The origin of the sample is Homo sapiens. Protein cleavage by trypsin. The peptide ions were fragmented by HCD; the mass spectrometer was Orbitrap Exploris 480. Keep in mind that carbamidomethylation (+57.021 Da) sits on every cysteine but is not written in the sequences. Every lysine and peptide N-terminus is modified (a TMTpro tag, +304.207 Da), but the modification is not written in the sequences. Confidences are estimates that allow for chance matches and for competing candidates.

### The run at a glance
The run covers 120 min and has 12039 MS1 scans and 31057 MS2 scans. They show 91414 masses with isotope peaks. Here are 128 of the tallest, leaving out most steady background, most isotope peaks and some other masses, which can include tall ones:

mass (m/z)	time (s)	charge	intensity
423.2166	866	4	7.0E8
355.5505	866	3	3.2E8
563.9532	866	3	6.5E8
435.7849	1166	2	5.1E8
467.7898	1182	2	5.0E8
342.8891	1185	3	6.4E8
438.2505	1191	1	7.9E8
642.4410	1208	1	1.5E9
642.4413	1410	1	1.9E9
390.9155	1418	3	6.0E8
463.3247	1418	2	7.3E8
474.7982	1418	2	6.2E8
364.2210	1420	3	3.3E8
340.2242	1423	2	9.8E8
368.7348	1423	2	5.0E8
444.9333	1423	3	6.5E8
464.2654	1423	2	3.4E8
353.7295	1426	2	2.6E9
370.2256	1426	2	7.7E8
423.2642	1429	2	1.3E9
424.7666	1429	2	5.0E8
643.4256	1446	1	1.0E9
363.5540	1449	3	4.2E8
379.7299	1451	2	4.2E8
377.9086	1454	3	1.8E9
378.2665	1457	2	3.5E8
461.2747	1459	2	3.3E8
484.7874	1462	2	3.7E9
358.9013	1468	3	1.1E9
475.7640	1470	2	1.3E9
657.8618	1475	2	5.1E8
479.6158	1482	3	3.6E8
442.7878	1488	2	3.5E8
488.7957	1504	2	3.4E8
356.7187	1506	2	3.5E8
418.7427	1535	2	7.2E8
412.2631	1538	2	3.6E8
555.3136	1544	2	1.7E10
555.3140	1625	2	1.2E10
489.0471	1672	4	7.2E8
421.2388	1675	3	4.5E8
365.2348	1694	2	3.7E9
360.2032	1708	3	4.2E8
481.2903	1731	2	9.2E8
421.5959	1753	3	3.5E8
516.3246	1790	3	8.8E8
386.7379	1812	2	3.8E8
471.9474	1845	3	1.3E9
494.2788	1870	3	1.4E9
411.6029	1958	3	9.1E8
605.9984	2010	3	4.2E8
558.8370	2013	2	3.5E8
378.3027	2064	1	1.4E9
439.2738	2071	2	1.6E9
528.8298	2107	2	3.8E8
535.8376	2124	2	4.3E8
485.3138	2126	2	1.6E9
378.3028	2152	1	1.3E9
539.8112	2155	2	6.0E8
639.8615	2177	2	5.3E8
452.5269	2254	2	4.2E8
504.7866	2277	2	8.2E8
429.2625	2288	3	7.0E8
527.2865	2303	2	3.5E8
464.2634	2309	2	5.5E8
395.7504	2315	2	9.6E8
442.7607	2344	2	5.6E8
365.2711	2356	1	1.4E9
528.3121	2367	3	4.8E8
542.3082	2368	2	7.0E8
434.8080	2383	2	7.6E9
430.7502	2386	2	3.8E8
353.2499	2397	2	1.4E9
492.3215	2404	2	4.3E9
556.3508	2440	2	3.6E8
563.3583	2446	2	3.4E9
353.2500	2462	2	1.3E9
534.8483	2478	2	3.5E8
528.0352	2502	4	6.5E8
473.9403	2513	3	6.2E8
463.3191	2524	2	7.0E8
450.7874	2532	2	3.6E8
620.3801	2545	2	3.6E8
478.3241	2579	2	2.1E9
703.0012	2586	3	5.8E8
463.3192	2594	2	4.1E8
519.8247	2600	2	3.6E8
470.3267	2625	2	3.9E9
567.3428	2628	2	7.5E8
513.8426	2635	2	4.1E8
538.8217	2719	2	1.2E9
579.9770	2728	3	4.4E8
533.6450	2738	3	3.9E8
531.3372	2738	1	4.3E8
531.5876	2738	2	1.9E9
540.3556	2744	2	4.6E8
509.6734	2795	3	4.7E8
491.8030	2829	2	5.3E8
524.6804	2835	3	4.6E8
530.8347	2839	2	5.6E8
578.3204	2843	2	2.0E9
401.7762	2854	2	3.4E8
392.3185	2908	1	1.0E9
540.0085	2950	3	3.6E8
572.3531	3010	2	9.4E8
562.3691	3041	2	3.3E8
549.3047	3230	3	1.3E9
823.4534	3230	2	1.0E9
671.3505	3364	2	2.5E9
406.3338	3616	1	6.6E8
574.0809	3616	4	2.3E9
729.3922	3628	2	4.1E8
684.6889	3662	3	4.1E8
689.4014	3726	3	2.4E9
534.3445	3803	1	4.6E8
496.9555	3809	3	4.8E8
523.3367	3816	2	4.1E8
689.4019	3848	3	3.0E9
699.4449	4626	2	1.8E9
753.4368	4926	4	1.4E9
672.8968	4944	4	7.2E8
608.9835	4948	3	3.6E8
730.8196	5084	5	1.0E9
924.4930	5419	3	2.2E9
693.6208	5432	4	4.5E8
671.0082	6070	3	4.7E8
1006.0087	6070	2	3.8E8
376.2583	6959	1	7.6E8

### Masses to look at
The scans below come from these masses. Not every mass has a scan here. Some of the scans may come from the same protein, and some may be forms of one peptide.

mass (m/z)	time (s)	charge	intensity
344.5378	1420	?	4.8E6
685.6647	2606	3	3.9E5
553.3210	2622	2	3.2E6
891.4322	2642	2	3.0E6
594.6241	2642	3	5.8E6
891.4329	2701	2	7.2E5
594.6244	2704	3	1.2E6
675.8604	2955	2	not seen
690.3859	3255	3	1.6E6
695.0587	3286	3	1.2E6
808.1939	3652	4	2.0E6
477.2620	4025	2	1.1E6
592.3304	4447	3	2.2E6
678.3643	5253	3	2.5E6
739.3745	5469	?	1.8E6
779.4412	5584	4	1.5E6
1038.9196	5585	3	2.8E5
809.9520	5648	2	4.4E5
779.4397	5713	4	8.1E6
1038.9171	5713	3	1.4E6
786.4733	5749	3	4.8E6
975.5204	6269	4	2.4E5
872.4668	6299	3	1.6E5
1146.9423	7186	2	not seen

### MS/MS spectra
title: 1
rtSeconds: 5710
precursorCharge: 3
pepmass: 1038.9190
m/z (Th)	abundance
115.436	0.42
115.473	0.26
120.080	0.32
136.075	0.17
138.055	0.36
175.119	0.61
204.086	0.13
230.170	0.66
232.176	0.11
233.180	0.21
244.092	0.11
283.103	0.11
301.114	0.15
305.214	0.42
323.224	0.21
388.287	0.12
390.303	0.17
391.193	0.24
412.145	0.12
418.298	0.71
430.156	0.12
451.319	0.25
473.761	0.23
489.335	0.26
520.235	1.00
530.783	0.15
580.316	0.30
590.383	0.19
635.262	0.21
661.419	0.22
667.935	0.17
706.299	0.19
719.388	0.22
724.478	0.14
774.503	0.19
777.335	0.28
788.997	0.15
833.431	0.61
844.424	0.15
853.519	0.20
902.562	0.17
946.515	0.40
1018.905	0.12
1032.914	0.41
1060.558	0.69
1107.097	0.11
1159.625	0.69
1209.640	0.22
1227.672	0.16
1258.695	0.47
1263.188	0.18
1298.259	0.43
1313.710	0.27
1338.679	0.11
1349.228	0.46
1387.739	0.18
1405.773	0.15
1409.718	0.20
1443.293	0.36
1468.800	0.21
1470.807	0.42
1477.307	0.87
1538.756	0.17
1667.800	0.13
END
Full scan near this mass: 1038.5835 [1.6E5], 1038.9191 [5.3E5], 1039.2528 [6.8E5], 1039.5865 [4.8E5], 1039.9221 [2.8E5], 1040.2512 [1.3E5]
Annotation: 175.119 (y1 +R), 391.193 (y3 +SE), 520.235 (y4 +E), 635.262 (y5 +D), 706.299 (y6 +A), 777.335 (y7 +A), 1209.640 (y8 +K), 1338.679 (y9 +E), 1409.718 (y10 +A), 1538.756 (y11 +E), 1667.800 (y12 +E), 1107.097 (y14^2+ +KL), 1227.672 (y16^2+ +LQ), 1263.188 (y17^2+ +A), 1313.710 (y18^2+ +T), 1349.228 (y19^2+ +A), 418.298 (b1 +L), 489.335 (b2 +A), 590.383 (b3 +T), 661.419 (b4 +A), 774.503 (b5 +L), 902.562 (b6 +Q), 667.935 (b7^2+ +K), 724.478 (b8^2+ +L), 788.997 (b9^2+ +E), 853.519 (b10^2+ +E), 1298.259 (b16^2+), 1470.807 (b19^2+ +ESE), 390.303 (a1), 1032.914 (precursor-H2O^3+), 305.214 (cleaved tag)
Leading candidate: LATALQKLEEAEKAADESER, probability 99%

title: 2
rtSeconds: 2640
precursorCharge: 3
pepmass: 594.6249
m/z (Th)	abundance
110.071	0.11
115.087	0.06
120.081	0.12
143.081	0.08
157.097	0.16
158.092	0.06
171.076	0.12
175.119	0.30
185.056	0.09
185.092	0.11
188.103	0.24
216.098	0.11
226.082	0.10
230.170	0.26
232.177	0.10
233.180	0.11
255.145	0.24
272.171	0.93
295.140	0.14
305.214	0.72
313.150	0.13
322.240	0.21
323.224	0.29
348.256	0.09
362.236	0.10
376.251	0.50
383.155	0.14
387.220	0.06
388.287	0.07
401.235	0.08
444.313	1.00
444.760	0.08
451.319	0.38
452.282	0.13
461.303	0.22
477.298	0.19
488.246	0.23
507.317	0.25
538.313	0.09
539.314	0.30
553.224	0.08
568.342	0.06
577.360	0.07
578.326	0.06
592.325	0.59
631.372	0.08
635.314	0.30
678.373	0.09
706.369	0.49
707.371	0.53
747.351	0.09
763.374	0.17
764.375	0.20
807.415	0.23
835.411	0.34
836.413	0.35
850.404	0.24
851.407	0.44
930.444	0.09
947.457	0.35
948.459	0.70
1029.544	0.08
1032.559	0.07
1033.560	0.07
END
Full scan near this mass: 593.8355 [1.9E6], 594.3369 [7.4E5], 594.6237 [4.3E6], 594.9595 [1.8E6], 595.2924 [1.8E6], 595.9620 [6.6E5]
Annotation: 175.119 (y1 +R), 272.171 (y2 +P), 488.246 (y4 +SE), 635.314 (y5 +F), 763.374 (y6 +Q), 850.404 (y7 +S), 947.457 (y8 +P), 376.251 (b1 +A), 477.298 (b2 +T), 592.325 (b3 +D), 706.369 (b4 +N), 835.411 (b5 +E), 158.092 (y1-NH3), 255.145 (y2-NH3), 348.256 (a1), 678.373 (a4), 807.415 (a5), 295.140 (int PSQ-H2O), 313.150 (int PSQ), 120.081 (Imm-F), 305.214 (cleaved tag), 836.413 (b5 iso1)
Leading candidate: ATDNEPSQFSEPR, probability 99%

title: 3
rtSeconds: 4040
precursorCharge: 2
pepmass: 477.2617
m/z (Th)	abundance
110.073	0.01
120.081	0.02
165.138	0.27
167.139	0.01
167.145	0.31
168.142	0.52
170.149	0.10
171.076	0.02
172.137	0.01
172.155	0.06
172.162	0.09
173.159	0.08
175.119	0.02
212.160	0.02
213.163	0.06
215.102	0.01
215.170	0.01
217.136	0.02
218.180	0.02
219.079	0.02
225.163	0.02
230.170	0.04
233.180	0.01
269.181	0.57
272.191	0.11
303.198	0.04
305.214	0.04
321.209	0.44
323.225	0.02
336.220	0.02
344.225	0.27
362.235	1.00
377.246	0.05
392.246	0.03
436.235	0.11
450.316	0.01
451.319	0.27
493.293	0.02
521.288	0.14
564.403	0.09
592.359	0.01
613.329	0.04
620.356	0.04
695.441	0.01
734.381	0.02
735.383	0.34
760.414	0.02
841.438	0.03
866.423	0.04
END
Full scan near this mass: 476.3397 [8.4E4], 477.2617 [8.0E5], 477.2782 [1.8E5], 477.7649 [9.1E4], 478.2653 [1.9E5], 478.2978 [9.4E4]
Annotation: none made
Leading candidate: unidentified

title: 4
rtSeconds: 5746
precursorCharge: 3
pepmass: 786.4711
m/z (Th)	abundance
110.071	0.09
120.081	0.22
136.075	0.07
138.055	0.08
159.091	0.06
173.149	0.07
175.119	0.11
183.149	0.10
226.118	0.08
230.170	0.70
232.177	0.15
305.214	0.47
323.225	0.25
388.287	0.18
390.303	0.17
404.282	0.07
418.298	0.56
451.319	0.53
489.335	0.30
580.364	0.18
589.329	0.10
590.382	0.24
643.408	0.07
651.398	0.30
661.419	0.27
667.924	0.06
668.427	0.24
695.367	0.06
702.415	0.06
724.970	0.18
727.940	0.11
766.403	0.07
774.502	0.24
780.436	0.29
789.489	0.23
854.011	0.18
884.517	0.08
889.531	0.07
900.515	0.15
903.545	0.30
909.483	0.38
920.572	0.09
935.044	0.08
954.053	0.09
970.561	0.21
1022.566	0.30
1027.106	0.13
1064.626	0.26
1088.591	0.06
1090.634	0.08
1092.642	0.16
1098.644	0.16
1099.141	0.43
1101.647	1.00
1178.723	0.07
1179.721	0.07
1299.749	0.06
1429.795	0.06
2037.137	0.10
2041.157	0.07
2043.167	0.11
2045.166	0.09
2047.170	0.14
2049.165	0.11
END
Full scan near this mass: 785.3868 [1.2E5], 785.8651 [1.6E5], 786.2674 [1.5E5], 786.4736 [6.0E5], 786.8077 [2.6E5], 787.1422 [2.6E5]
Compared with scan 1, the neutral mass is about 757.34 Da lighter. Recurring here: scan 1's b1, b2, b3, b4 and b5. Moved by the same mass, divided by the ion's charge: scan 1's y17^2+ to 884.517 (y10^2+ here), y18^2+ to 935.044 (y11^2+ here), y19^2+ to 970.561 (y12^2+ here).
Annotation: 451.319 (y1 +K), 580.364 (y2 +E), 651.398 (y3 +A), 780.436 (y4 +E), 909.483 (y5 +E), 1022.566 (y6 +L), 727.940 (y7^2+ +K), 884.517 (y10^2+ +ALQ[Deamidated]), 935.044 (y11^2+ +T), 970.561 (y12^2+ +A), 418.298 (b1 +L), 489.335 (b2 +A), 590.382 (b3 +T), 661.419 (b4 +A), 774.502 (b5 +L), 903.545 (b6 +Q[Deamidated]), 668.427 (b7^2+ +K), 724.970 (b8^2+ +L), 789.489 (b9^2+ +E), 854.011 (b10^2+ +E), 889.531 (b11^2+ +A), 954.053 (b12^2+ +E), 643.408 (b4-H2O), 390.303 (a1), 305.214 (cleaved tag)
Leading candidate: LATALQ[Deamidated]KLEEAEK, probability 99%

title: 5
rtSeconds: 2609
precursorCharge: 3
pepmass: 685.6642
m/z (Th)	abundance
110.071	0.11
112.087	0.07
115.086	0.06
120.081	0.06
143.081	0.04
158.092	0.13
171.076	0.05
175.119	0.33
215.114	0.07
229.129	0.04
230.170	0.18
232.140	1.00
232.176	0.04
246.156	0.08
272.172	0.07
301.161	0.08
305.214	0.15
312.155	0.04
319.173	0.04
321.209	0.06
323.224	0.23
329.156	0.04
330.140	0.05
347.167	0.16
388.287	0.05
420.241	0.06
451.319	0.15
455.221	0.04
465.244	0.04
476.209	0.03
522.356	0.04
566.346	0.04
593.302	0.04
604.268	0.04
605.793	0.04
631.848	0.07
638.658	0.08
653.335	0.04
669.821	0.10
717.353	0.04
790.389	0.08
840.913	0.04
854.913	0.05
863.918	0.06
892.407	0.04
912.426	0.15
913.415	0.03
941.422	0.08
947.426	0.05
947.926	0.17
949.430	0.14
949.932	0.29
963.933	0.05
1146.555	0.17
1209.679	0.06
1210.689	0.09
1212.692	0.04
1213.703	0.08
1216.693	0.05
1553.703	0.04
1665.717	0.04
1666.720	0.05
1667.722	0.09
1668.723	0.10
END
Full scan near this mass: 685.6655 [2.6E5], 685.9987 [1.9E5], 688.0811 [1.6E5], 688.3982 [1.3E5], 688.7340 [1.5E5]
Annotation: 175.119 (y1 +R), 232.140 (y2 +G), 347.167 (y3 +D), 476.209 (y4 +E), 604.268 (y5 +Q), 717.353 (y6 +L), 1146.555 (y10), 465.244 (b1 +C), 593.302 (b2 +Q), 455.221 (b4^2+ +CR), 605.793 (b7^2+ +PGF), 669.821 (b8^2+ +Q), 790.389 (b10^2+ +LQ), 854.913 (b11^2+ +E), 912.426 (b12^2+ +D), 158.092 (y1-NH3), 215.114 (y2-NH3), 329.156 (y3-H2O), 330.140 (y3-NH3), 892.407 (b4-NH3), 112.087 (Imm-R-NH3), 120.081 (Imm-F), 305.214 (cleaved tag)
Leading candidate: CQCRPGFQLQEDGR, probability 99%

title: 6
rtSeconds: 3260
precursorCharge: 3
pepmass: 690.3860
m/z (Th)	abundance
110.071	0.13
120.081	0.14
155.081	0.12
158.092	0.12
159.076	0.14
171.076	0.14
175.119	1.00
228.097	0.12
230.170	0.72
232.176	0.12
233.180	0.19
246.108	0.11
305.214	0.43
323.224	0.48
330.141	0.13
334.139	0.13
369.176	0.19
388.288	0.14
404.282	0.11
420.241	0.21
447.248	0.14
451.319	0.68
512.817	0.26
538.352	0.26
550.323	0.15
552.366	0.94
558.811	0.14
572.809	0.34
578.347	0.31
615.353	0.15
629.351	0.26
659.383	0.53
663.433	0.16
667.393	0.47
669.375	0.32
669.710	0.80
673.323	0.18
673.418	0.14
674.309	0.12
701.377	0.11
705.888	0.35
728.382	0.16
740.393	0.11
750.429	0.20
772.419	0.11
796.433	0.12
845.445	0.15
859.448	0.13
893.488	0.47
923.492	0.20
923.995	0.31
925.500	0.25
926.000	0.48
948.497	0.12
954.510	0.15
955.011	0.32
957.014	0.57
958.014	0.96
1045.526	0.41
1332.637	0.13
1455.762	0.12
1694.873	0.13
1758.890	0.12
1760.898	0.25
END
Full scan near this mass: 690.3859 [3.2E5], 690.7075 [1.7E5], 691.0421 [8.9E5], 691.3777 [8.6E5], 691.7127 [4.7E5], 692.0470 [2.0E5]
Annotation: 175.119 (y1 +R), 659.383 (y6), 845.445 (y8 +AD), 1045.526 (y10 +AE), 1332.637 (y13 +ATD), 512.817 (b4^2+), 705.888 (b8^2+), 158.092 (y1-NH3), 305.214 (cleaved tag)
Leading candidate: KATDAEADVASLNR, probability 90%

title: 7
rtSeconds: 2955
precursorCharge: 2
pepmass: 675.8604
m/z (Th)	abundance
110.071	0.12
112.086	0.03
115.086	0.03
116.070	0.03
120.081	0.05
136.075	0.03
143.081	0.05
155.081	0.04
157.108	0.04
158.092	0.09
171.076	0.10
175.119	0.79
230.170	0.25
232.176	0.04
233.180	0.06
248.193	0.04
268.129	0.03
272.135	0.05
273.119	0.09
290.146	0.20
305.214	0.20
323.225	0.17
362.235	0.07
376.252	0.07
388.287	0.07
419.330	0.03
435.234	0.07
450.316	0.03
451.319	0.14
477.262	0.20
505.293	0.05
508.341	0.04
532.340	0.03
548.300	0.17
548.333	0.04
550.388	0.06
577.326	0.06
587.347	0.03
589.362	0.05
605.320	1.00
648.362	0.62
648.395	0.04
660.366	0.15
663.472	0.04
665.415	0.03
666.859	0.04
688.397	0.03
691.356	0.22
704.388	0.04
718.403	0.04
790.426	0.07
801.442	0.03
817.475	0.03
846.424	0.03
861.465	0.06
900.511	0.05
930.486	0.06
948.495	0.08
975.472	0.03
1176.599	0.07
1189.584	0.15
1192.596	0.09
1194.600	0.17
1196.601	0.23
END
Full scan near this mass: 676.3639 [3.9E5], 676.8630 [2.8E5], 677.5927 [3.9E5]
Annotation: 175.119 (y1 +R), 290.146 (y2 +N[Deamidated]), 660.366 (y6), 846.424 (y8 +AD), 975.472 (y9 +E), 376.252 (b1 +A), 505.293 (b2 +E), 691.356 (b4 +AD), 790.426 (b5 +V), 861.465 (b6 +A), 948.495 (b7 +S), 1176.599 (b9 +LN[Deamidated]), 157.108 (y1-H2O), 158.092 (y1-NH3), 272.135 (y2-H2O), 273.119 (y2-NH3), 930.486 (b7-H2O), 548.333 (a3), 666.859 (precursor-H2O^2+), 112.086 (Imm-R-NH3), 305.214 (cleaved tag)
Leading candidate: AEADVASLN[Deamidated]R, probability 99%

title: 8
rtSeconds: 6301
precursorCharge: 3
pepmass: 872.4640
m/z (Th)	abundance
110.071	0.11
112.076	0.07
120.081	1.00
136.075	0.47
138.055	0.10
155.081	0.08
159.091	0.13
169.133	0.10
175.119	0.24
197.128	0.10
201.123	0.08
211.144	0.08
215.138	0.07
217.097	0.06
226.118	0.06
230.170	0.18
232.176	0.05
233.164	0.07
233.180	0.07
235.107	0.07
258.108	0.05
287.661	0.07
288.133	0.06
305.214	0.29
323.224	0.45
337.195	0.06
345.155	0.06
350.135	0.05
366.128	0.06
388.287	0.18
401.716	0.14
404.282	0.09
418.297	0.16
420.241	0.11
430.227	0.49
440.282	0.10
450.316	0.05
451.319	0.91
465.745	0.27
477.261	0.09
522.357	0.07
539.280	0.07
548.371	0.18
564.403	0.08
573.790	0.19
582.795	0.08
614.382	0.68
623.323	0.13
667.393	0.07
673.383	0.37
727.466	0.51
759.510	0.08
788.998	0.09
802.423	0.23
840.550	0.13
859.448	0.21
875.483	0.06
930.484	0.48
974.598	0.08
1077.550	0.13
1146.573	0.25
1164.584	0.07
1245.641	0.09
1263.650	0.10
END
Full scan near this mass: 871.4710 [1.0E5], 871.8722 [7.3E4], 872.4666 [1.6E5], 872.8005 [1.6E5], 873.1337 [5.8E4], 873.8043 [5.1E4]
Annotation: 451.319 (y1 +K), 614.382 (y2 +Y), 727.466 (y3 +L), 840.550 (y4 +L), 420.241 (b1 +N[Deamidated]), 477.261 (b2 +G), 673.383 (b4 +PV), 802.423 (b5 +E), 859.448 (b6 +G), 930.484 (b7 +A), 1077.550 (b8 +F), 1164.584 (b9 +S), 1263.650 (b10 +V), 1146.573 (b9-H2O), 1245.641 (b10-H2O), 155.081 (int GP), 169.133 (int PV-CO), 197.128 (int PV), 217.097 (int FS-H2O), 235.107 (int FS), 258.108 (int EGA), 350.135 (int SDF), 366.128 (int YSD), 120.081 (Imm-F), 136.075 (Imm-Y), 305.214 (cleaved tag)
Leading candidate: N[Deamidated]GPVEGAFSVYSDFLLYK, probability 99%

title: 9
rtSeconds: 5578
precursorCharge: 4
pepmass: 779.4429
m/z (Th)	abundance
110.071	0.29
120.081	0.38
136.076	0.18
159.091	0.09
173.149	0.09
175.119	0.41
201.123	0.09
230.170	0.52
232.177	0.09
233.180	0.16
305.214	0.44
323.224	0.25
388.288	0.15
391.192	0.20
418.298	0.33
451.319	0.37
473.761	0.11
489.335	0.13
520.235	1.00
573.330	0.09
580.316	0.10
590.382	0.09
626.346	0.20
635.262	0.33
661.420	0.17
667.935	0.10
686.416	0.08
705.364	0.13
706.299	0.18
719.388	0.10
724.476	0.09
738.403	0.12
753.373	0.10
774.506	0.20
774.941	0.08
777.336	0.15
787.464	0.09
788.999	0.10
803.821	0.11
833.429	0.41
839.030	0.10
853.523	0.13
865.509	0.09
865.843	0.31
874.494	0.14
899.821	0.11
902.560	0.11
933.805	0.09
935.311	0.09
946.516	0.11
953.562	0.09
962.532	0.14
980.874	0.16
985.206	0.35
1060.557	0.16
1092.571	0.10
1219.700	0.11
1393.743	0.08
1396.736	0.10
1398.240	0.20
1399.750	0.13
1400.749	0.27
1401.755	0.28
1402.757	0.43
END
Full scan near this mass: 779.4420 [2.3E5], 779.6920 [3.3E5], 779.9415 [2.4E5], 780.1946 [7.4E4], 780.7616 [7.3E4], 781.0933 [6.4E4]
Same neutral mass as scan 1, in a different charge state, but 2 min earlier. Recurring here: that scan's b9^2+, b10^2+, y1, y3, y4, y5, y6 and y7.
Annotation: 175.119 (y1 +R), 391.192 (y3 +SE), 520.235 (y4 +E), 635.262 (y5 +D), 706.299 (y6 +A), 777.336 (y7 +A), 705.364 (y10^2+ +AEK), 738.403 (y14^3+), 899.821 (y19^3+), 418.298 (b1 +L), 489.335 (b2 +A), 590.382 (b3 +T), 661.420 (b4 +A), 774.506 (b5 +L), 902.560 (b6 +Q), 667.935 (b7^2+ +K), 724.476 (b8^2+ +L), 788.999 (b9^2+ +E), 853.523 (b10^2+ +E), 953.562 (b12^2+ +AE), 803.821 (b14^3+ +KA), 865.843 (b16^3+ +AD), 980.874 (b19^3+ +ESE), 774.941 (precursor-H2O^4+), 305.214 (cleaved tag)
Leading candidate: LATALQKLEEAEKAADESER, probability 99%

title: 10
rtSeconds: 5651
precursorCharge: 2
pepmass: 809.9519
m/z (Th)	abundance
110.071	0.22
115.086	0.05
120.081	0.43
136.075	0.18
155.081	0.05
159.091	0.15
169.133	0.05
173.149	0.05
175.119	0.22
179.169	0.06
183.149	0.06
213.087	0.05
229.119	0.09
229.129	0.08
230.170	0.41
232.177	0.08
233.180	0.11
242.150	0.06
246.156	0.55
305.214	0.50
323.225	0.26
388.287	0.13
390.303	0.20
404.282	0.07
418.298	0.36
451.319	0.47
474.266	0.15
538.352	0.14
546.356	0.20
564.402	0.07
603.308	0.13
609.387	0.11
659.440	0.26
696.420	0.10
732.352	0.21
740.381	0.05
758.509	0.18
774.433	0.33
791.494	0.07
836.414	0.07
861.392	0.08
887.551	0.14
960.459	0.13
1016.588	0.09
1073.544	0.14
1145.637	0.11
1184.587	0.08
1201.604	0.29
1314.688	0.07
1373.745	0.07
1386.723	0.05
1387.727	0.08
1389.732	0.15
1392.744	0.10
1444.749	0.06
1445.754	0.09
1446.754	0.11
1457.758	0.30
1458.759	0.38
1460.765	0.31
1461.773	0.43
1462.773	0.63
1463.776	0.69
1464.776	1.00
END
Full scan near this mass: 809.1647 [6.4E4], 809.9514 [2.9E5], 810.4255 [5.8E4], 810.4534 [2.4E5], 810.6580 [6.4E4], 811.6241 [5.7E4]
Annotation: 246.156 (y2 +RA), 474.266 (y4 +LD), 603.308 (y5 +E), 732.352 (y6 +E), 861.392 (y7 +E), 960.459 (y8 +V), 1073.544 (y9 +L), 1201.604 (y10 +Q), 418.298 (b1 +I), 546.356 (b2 +Q), 659.440 (b3 +L), 758.509 (b4 +V), 887.551 (b5 +E), 1016.588 (b6 +E), 1145.637 (b7 +E), 1373.745 (b9 +LD), 229.129 (y2-NH3), 1184.587 (y10-NH3), 390.303 (a1), 305.214 (cleaved tag)
Leading candidate: IQLVEEELDRA, probability 99%

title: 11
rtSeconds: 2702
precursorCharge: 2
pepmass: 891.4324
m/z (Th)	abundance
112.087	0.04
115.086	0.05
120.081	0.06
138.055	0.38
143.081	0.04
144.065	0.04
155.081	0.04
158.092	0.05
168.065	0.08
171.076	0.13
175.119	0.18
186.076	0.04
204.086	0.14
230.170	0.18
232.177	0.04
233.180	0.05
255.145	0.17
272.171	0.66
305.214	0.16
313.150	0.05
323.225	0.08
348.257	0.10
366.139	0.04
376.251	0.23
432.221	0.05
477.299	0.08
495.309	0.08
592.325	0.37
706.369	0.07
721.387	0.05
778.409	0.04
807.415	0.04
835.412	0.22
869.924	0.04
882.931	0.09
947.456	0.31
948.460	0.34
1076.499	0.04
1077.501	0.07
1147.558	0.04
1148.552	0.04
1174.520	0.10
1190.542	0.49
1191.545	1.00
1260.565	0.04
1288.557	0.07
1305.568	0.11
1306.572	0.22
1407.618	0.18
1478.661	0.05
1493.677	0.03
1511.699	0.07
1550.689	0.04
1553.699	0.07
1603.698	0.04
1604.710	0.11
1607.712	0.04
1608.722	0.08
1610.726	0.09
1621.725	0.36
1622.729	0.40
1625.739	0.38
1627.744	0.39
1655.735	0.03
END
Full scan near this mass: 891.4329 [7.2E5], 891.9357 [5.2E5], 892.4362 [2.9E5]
The same neutral mass as scan 2, in a different charge state. The peaks in common include that scan's b1, b2, b3, b4, b5, y1, y2 and y8.
Annotation: 175.119 (y1 +R), 272.171 (y2 +P), 947.456 (y8), 1076.499 (y9 +E), 1190.542 (y10 +N), 1305.568 (y11 +D), 376.251 (b1 +A), 477.299 (b2 +T), 592.325 (b3 +D), 706.369 (b4 +N), 835.412 (b5 +E), 1147.558 (b8 +PSQ), 158.092 (y1-NH3), 255.145 (y2-NH3), 1493.677 (b11-NH3), 348.257 (a1), 807.415 (a5), 313.150 (int PSQ), 112.087 (Imm-R-NH3), 120.081 (Imm-F), 305.214 (cleaved tag), 948.460 (y8 iso1), 1148.552 (b8 iso1)
Leading candidate: ATDNEPSQFSEPR, probability 99%

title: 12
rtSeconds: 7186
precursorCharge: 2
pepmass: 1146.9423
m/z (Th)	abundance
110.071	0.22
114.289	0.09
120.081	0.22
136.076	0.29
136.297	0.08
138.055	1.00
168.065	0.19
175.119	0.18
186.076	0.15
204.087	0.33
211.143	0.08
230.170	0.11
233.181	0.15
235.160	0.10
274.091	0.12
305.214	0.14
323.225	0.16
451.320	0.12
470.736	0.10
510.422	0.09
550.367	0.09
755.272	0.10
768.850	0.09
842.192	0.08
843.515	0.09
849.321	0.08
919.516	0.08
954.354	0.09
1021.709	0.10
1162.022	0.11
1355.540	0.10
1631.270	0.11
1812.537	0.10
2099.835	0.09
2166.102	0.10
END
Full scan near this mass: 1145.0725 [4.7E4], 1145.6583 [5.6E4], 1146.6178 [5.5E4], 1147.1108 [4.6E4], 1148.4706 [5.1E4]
Annotation: none made
Leading candidate: not identified

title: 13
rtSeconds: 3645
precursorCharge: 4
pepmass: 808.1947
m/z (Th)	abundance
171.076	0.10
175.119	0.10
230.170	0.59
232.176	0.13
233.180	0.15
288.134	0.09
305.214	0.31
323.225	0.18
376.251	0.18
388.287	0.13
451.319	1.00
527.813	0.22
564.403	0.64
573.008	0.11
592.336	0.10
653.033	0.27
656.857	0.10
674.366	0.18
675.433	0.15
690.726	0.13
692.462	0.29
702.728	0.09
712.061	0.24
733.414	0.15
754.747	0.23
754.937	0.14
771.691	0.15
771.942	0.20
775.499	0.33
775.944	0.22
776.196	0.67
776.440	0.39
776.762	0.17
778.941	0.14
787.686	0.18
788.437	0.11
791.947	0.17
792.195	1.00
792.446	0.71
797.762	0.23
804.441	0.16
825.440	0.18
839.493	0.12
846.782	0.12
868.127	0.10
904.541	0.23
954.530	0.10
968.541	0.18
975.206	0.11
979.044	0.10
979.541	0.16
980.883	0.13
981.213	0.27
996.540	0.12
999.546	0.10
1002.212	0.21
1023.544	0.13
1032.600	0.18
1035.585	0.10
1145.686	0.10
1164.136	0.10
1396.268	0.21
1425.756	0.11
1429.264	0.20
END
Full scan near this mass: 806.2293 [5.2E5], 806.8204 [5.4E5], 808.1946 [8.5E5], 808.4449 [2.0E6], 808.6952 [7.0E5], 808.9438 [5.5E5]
Annotation: 451.319 (y1 +K), 564.403 (y2 +L), 692.462 (y3 +Q), 839.493 (y4 +M[Oxidation]), 968.541 (y5 +E), 376.251 (b1 +A), 527.813 (b4^2+ +MKD), 592.336 (b5^2+ +E), 656.857 (b6^2+ +E), 674.366 (b9^3+ +KM[Oxidation]E), 712.061 (b10^3+ +L), 754.747 (b11^3+ +Q), 797.762 (b12^3+ +E), 675.433 (y3-NH3), 775.499 (y4-CH4SO), 904.541 (y5-CH4SO), 1032.600 (y6-CH4SO), 1145.686 (y7-CH4SO), 792.195 (precursor-CH4SO^4+), 305.214 (cleaved tag), 792.446 (precursor-CH4SO^4+ iso1)
Leading candidate: AMKDEEKM[Oxidation]ELQEM[Oxidation]QLK, probability 50%; AMKDEEKM[Oxidation]EIQEM[Oxidation]QLK, probability 50%
These differ only by I and L, which have the same mass.

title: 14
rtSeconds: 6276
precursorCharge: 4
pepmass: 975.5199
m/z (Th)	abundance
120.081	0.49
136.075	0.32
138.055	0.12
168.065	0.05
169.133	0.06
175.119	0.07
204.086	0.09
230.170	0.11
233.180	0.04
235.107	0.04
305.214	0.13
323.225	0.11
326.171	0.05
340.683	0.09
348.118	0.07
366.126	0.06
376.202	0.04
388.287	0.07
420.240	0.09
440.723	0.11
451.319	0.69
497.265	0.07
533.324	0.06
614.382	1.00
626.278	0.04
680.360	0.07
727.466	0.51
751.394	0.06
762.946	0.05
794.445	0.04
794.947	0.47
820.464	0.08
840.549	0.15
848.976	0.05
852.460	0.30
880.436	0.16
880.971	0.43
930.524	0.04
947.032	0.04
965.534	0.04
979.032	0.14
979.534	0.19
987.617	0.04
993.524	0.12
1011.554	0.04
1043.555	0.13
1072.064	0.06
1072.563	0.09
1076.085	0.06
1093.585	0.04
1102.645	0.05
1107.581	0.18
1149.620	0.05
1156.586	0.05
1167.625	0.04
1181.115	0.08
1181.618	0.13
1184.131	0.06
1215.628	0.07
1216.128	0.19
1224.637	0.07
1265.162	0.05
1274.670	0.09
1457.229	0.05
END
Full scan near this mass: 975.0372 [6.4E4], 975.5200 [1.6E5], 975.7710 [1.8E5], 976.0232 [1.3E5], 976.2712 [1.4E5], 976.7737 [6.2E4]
Against scan 8, this peptide measures about 1283.68 Da heavier. Shared peaks include that scan's y1, y2, y3 and y4.
Annotation: 451.319 (y1 +K), 614.382 (y2 +Y), 727.466 (y3 +L), 840.549 (y4 +L), 987.617 (y5 +F), 1102.645 (y6 +D), 420.240 (b1 +D), 533.324 (b2 +I), 680.360 (b3 +M[Oxidation]), 751.394 (b4 +A), 880.436 (b5 +E), 993.524 (b6 +I), 1156.586 (b7 +Y), 794.947 (b8^2+ +K), 852.460 (b9^2+ +N[Deamidated]), 880.971 (b10^2+ +G), 979.032 (b12^2+ +PV), 1043.555 (b13^2+ +E), 1072.064 (b14^2+ +G), 1107.581 (b15^2+ +A), 1181.115 (b16^2+ +F), 1224.637 (b17^2+ +S), 1215.628 (b17-H2O^2+), 1216.128 (b17-NH3^2+), 1265.162 (b18-H2O^2+), 965.534 (a6), 235.107 (int FS), 326.171 (int PVE), 348.118 (int YSD-H2O), 366.126 (int YSD), 120.081 (Imm-F), 136.075 (Imm-Y), 305.214 (cleaved tag), 979.534 (b12^2+ iso1), 1072.563 (b14^2+ iso1), 1181.618 (b16^2+ iso1)
Leading candidate: DIM[Oxidation]AEIYKN[Deamidated]GPVEGAFSVYSDFLLYK, probability 99%

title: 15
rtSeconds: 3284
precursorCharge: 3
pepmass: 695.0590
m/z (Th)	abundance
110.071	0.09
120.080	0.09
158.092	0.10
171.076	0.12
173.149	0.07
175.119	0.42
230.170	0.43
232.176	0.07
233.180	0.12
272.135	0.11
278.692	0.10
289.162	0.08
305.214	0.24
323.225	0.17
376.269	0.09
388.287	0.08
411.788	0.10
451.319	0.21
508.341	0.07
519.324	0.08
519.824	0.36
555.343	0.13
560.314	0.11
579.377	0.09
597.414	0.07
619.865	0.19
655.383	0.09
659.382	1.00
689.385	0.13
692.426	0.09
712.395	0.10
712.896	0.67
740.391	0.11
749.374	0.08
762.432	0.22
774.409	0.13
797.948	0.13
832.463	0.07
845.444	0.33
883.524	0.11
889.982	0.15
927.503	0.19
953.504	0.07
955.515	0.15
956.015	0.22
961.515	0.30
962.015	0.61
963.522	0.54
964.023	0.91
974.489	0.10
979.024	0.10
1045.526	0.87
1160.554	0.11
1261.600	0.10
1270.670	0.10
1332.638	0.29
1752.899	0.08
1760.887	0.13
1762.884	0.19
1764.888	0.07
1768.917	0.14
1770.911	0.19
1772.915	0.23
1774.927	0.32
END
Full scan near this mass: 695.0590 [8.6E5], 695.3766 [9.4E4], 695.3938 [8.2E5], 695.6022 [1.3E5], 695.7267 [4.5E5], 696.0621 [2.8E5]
Annotation: none made
Leading candidate: unknown

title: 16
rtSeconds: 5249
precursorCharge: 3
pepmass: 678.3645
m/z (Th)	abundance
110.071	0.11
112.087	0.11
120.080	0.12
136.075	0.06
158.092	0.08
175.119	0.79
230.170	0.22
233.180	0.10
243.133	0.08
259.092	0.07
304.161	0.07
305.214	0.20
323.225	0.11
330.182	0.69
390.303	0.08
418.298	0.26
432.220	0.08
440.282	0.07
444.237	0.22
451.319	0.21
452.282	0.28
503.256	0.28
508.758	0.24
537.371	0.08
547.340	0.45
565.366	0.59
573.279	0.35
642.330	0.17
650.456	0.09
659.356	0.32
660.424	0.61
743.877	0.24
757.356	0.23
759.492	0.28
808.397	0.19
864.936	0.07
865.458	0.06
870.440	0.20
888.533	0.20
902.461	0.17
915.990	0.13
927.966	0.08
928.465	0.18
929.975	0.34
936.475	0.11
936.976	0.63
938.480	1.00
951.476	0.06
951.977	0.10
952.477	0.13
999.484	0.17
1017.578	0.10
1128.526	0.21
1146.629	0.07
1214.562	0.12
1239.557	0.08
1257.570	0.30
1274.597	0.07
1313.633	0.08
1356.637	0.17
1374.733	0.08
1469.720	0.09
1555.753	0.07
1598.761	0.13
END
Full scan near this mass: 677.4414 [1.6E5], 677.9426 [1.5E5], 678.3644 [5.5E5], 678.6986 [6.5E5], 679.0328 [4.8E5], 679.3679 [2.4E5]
Annotation: 175.119 (y1 +R), 304.161 (y2 +E), 432.220 (y3 +Q), 503.256 (y4 +A), 659.356 (y5 +R), 330.182 (y5^2+), 444.237 (y7^2+ +LD), 508.758 (y8^2+ +E), 573.279 (y9^2+ +E), 1274.597 (y10 +E), 743.877 (y12^2+ +LV), 808.397 (y13^2+ +Q[Deamidated]), 418.298 (b1 +I), 547.340 (b2 +Q[Deamidated]), 660.424 (b3 +L), 759.492 (b4 +V), 888.533 (b5 +E), 1017.578 (b6 +E), 1146.629 (b7 +E), 1374.733 (b9 +LD), 865.458 (b12^2+ +RAQ), 158.092 (y1-NH3), 642.330 (y5-NH3), 757.356 (y6-NH3), 870.440 (y7-NH3), 999.484 (y8-NH3), 1128.526 (y9-NH3), 1257.570 (y10-NH3), 1356.637 (y11-NH3), 1469.720 (y12-NH3), 1598.761 (y13-NH3), 390.303 (a1), 243.133 (int Q[Deamidated]L), 259.092 (int EE), 112.087 (Imm-R-NH3), 305.214 (cleaved tag)
Leading candidate: IQ[Deamidated]LVEEELDRAQER, probability 99%

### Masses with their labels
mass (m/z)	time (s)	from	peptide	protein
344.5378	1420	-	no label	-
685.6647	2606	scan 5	CQCRPGFQLQEDGR	MEGF6
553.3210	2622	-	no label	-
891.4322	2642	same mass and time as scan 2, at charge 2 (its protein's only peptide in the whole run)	ATDNEPSQFSEPR	EMILIN2 (rests on one peptide)
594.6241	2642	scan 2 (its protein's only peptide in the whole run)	ATDNEPSQFSEPR	EMILIN2 (rests on one peptide)
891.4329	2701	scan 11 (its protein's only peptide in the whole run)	ATDNEPSQFSEPR	EMILIN2 (rests on one peptide)
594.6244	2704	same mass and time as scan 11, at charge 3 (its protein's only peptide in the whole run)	ATDNEPSQFSEPR	EMILIN2 (rests on one peptide)
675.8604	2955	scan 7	AEADVASLN[Deamidated]R	TPM2 (or a close relative)
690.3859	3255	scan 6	KATDAEADVASLNR	TPM2 (or a close relative)
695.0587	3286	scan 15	no label	-
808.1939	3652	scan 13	AMKDEEKM[Oxidation]ELQEM[Oxidation]QLK (I or L uncertain)	TPM2 (or a close relative)
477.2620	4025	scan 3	no label	-
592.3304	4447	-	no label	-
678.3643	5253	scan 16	IQ[Deamidated]LVEEELDRAQER	TPM2 (or a close relative)
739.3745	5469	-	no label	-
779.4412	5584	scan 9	LATALQKLEEAEKAADESER	TPM2 (or a close relative)
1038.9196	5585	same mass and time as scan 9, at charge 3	LATALQKLEEAEKAADESER	TPM2 (or a close relative)
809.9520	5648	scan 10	IQLVEEELDRA	TPM2 (or a close relative)
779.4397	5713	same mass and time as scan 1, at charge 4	LATALQKLEEAEKAADESER	TPM2 (or a close relative)
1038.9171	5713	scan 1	LATALQKLEEAEKAADESER	TPM2 (or a close relative)
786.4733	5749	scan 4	LATALQ[Deamidated]KLEEAEK	TPM2 (or a close relative)
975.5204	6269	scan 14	DIM[Oxidation]AEIYKN[Deamidated]GPVEGAFSVYSDFLLYK	CTSB
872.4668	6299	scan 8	N[Deamidated]GPVEGAFSVYSDFLLYK	CTSB
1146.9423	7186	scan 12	no label	-

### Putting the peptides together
- Scans 1, 4, 6, 7, 9, 10, 13 and 16: 7 peptides of Tropomyosin beta chain (TPM2, P07951). These scans cover residues 77-90, 92-125 and 134-149 of its 284 residues. Each could also come from a close relative.
- Scans 8 and 14: 2 peptides of Cathepsin B (CTSB, P07858). These scans cover residues 238-263 of its 339 residues.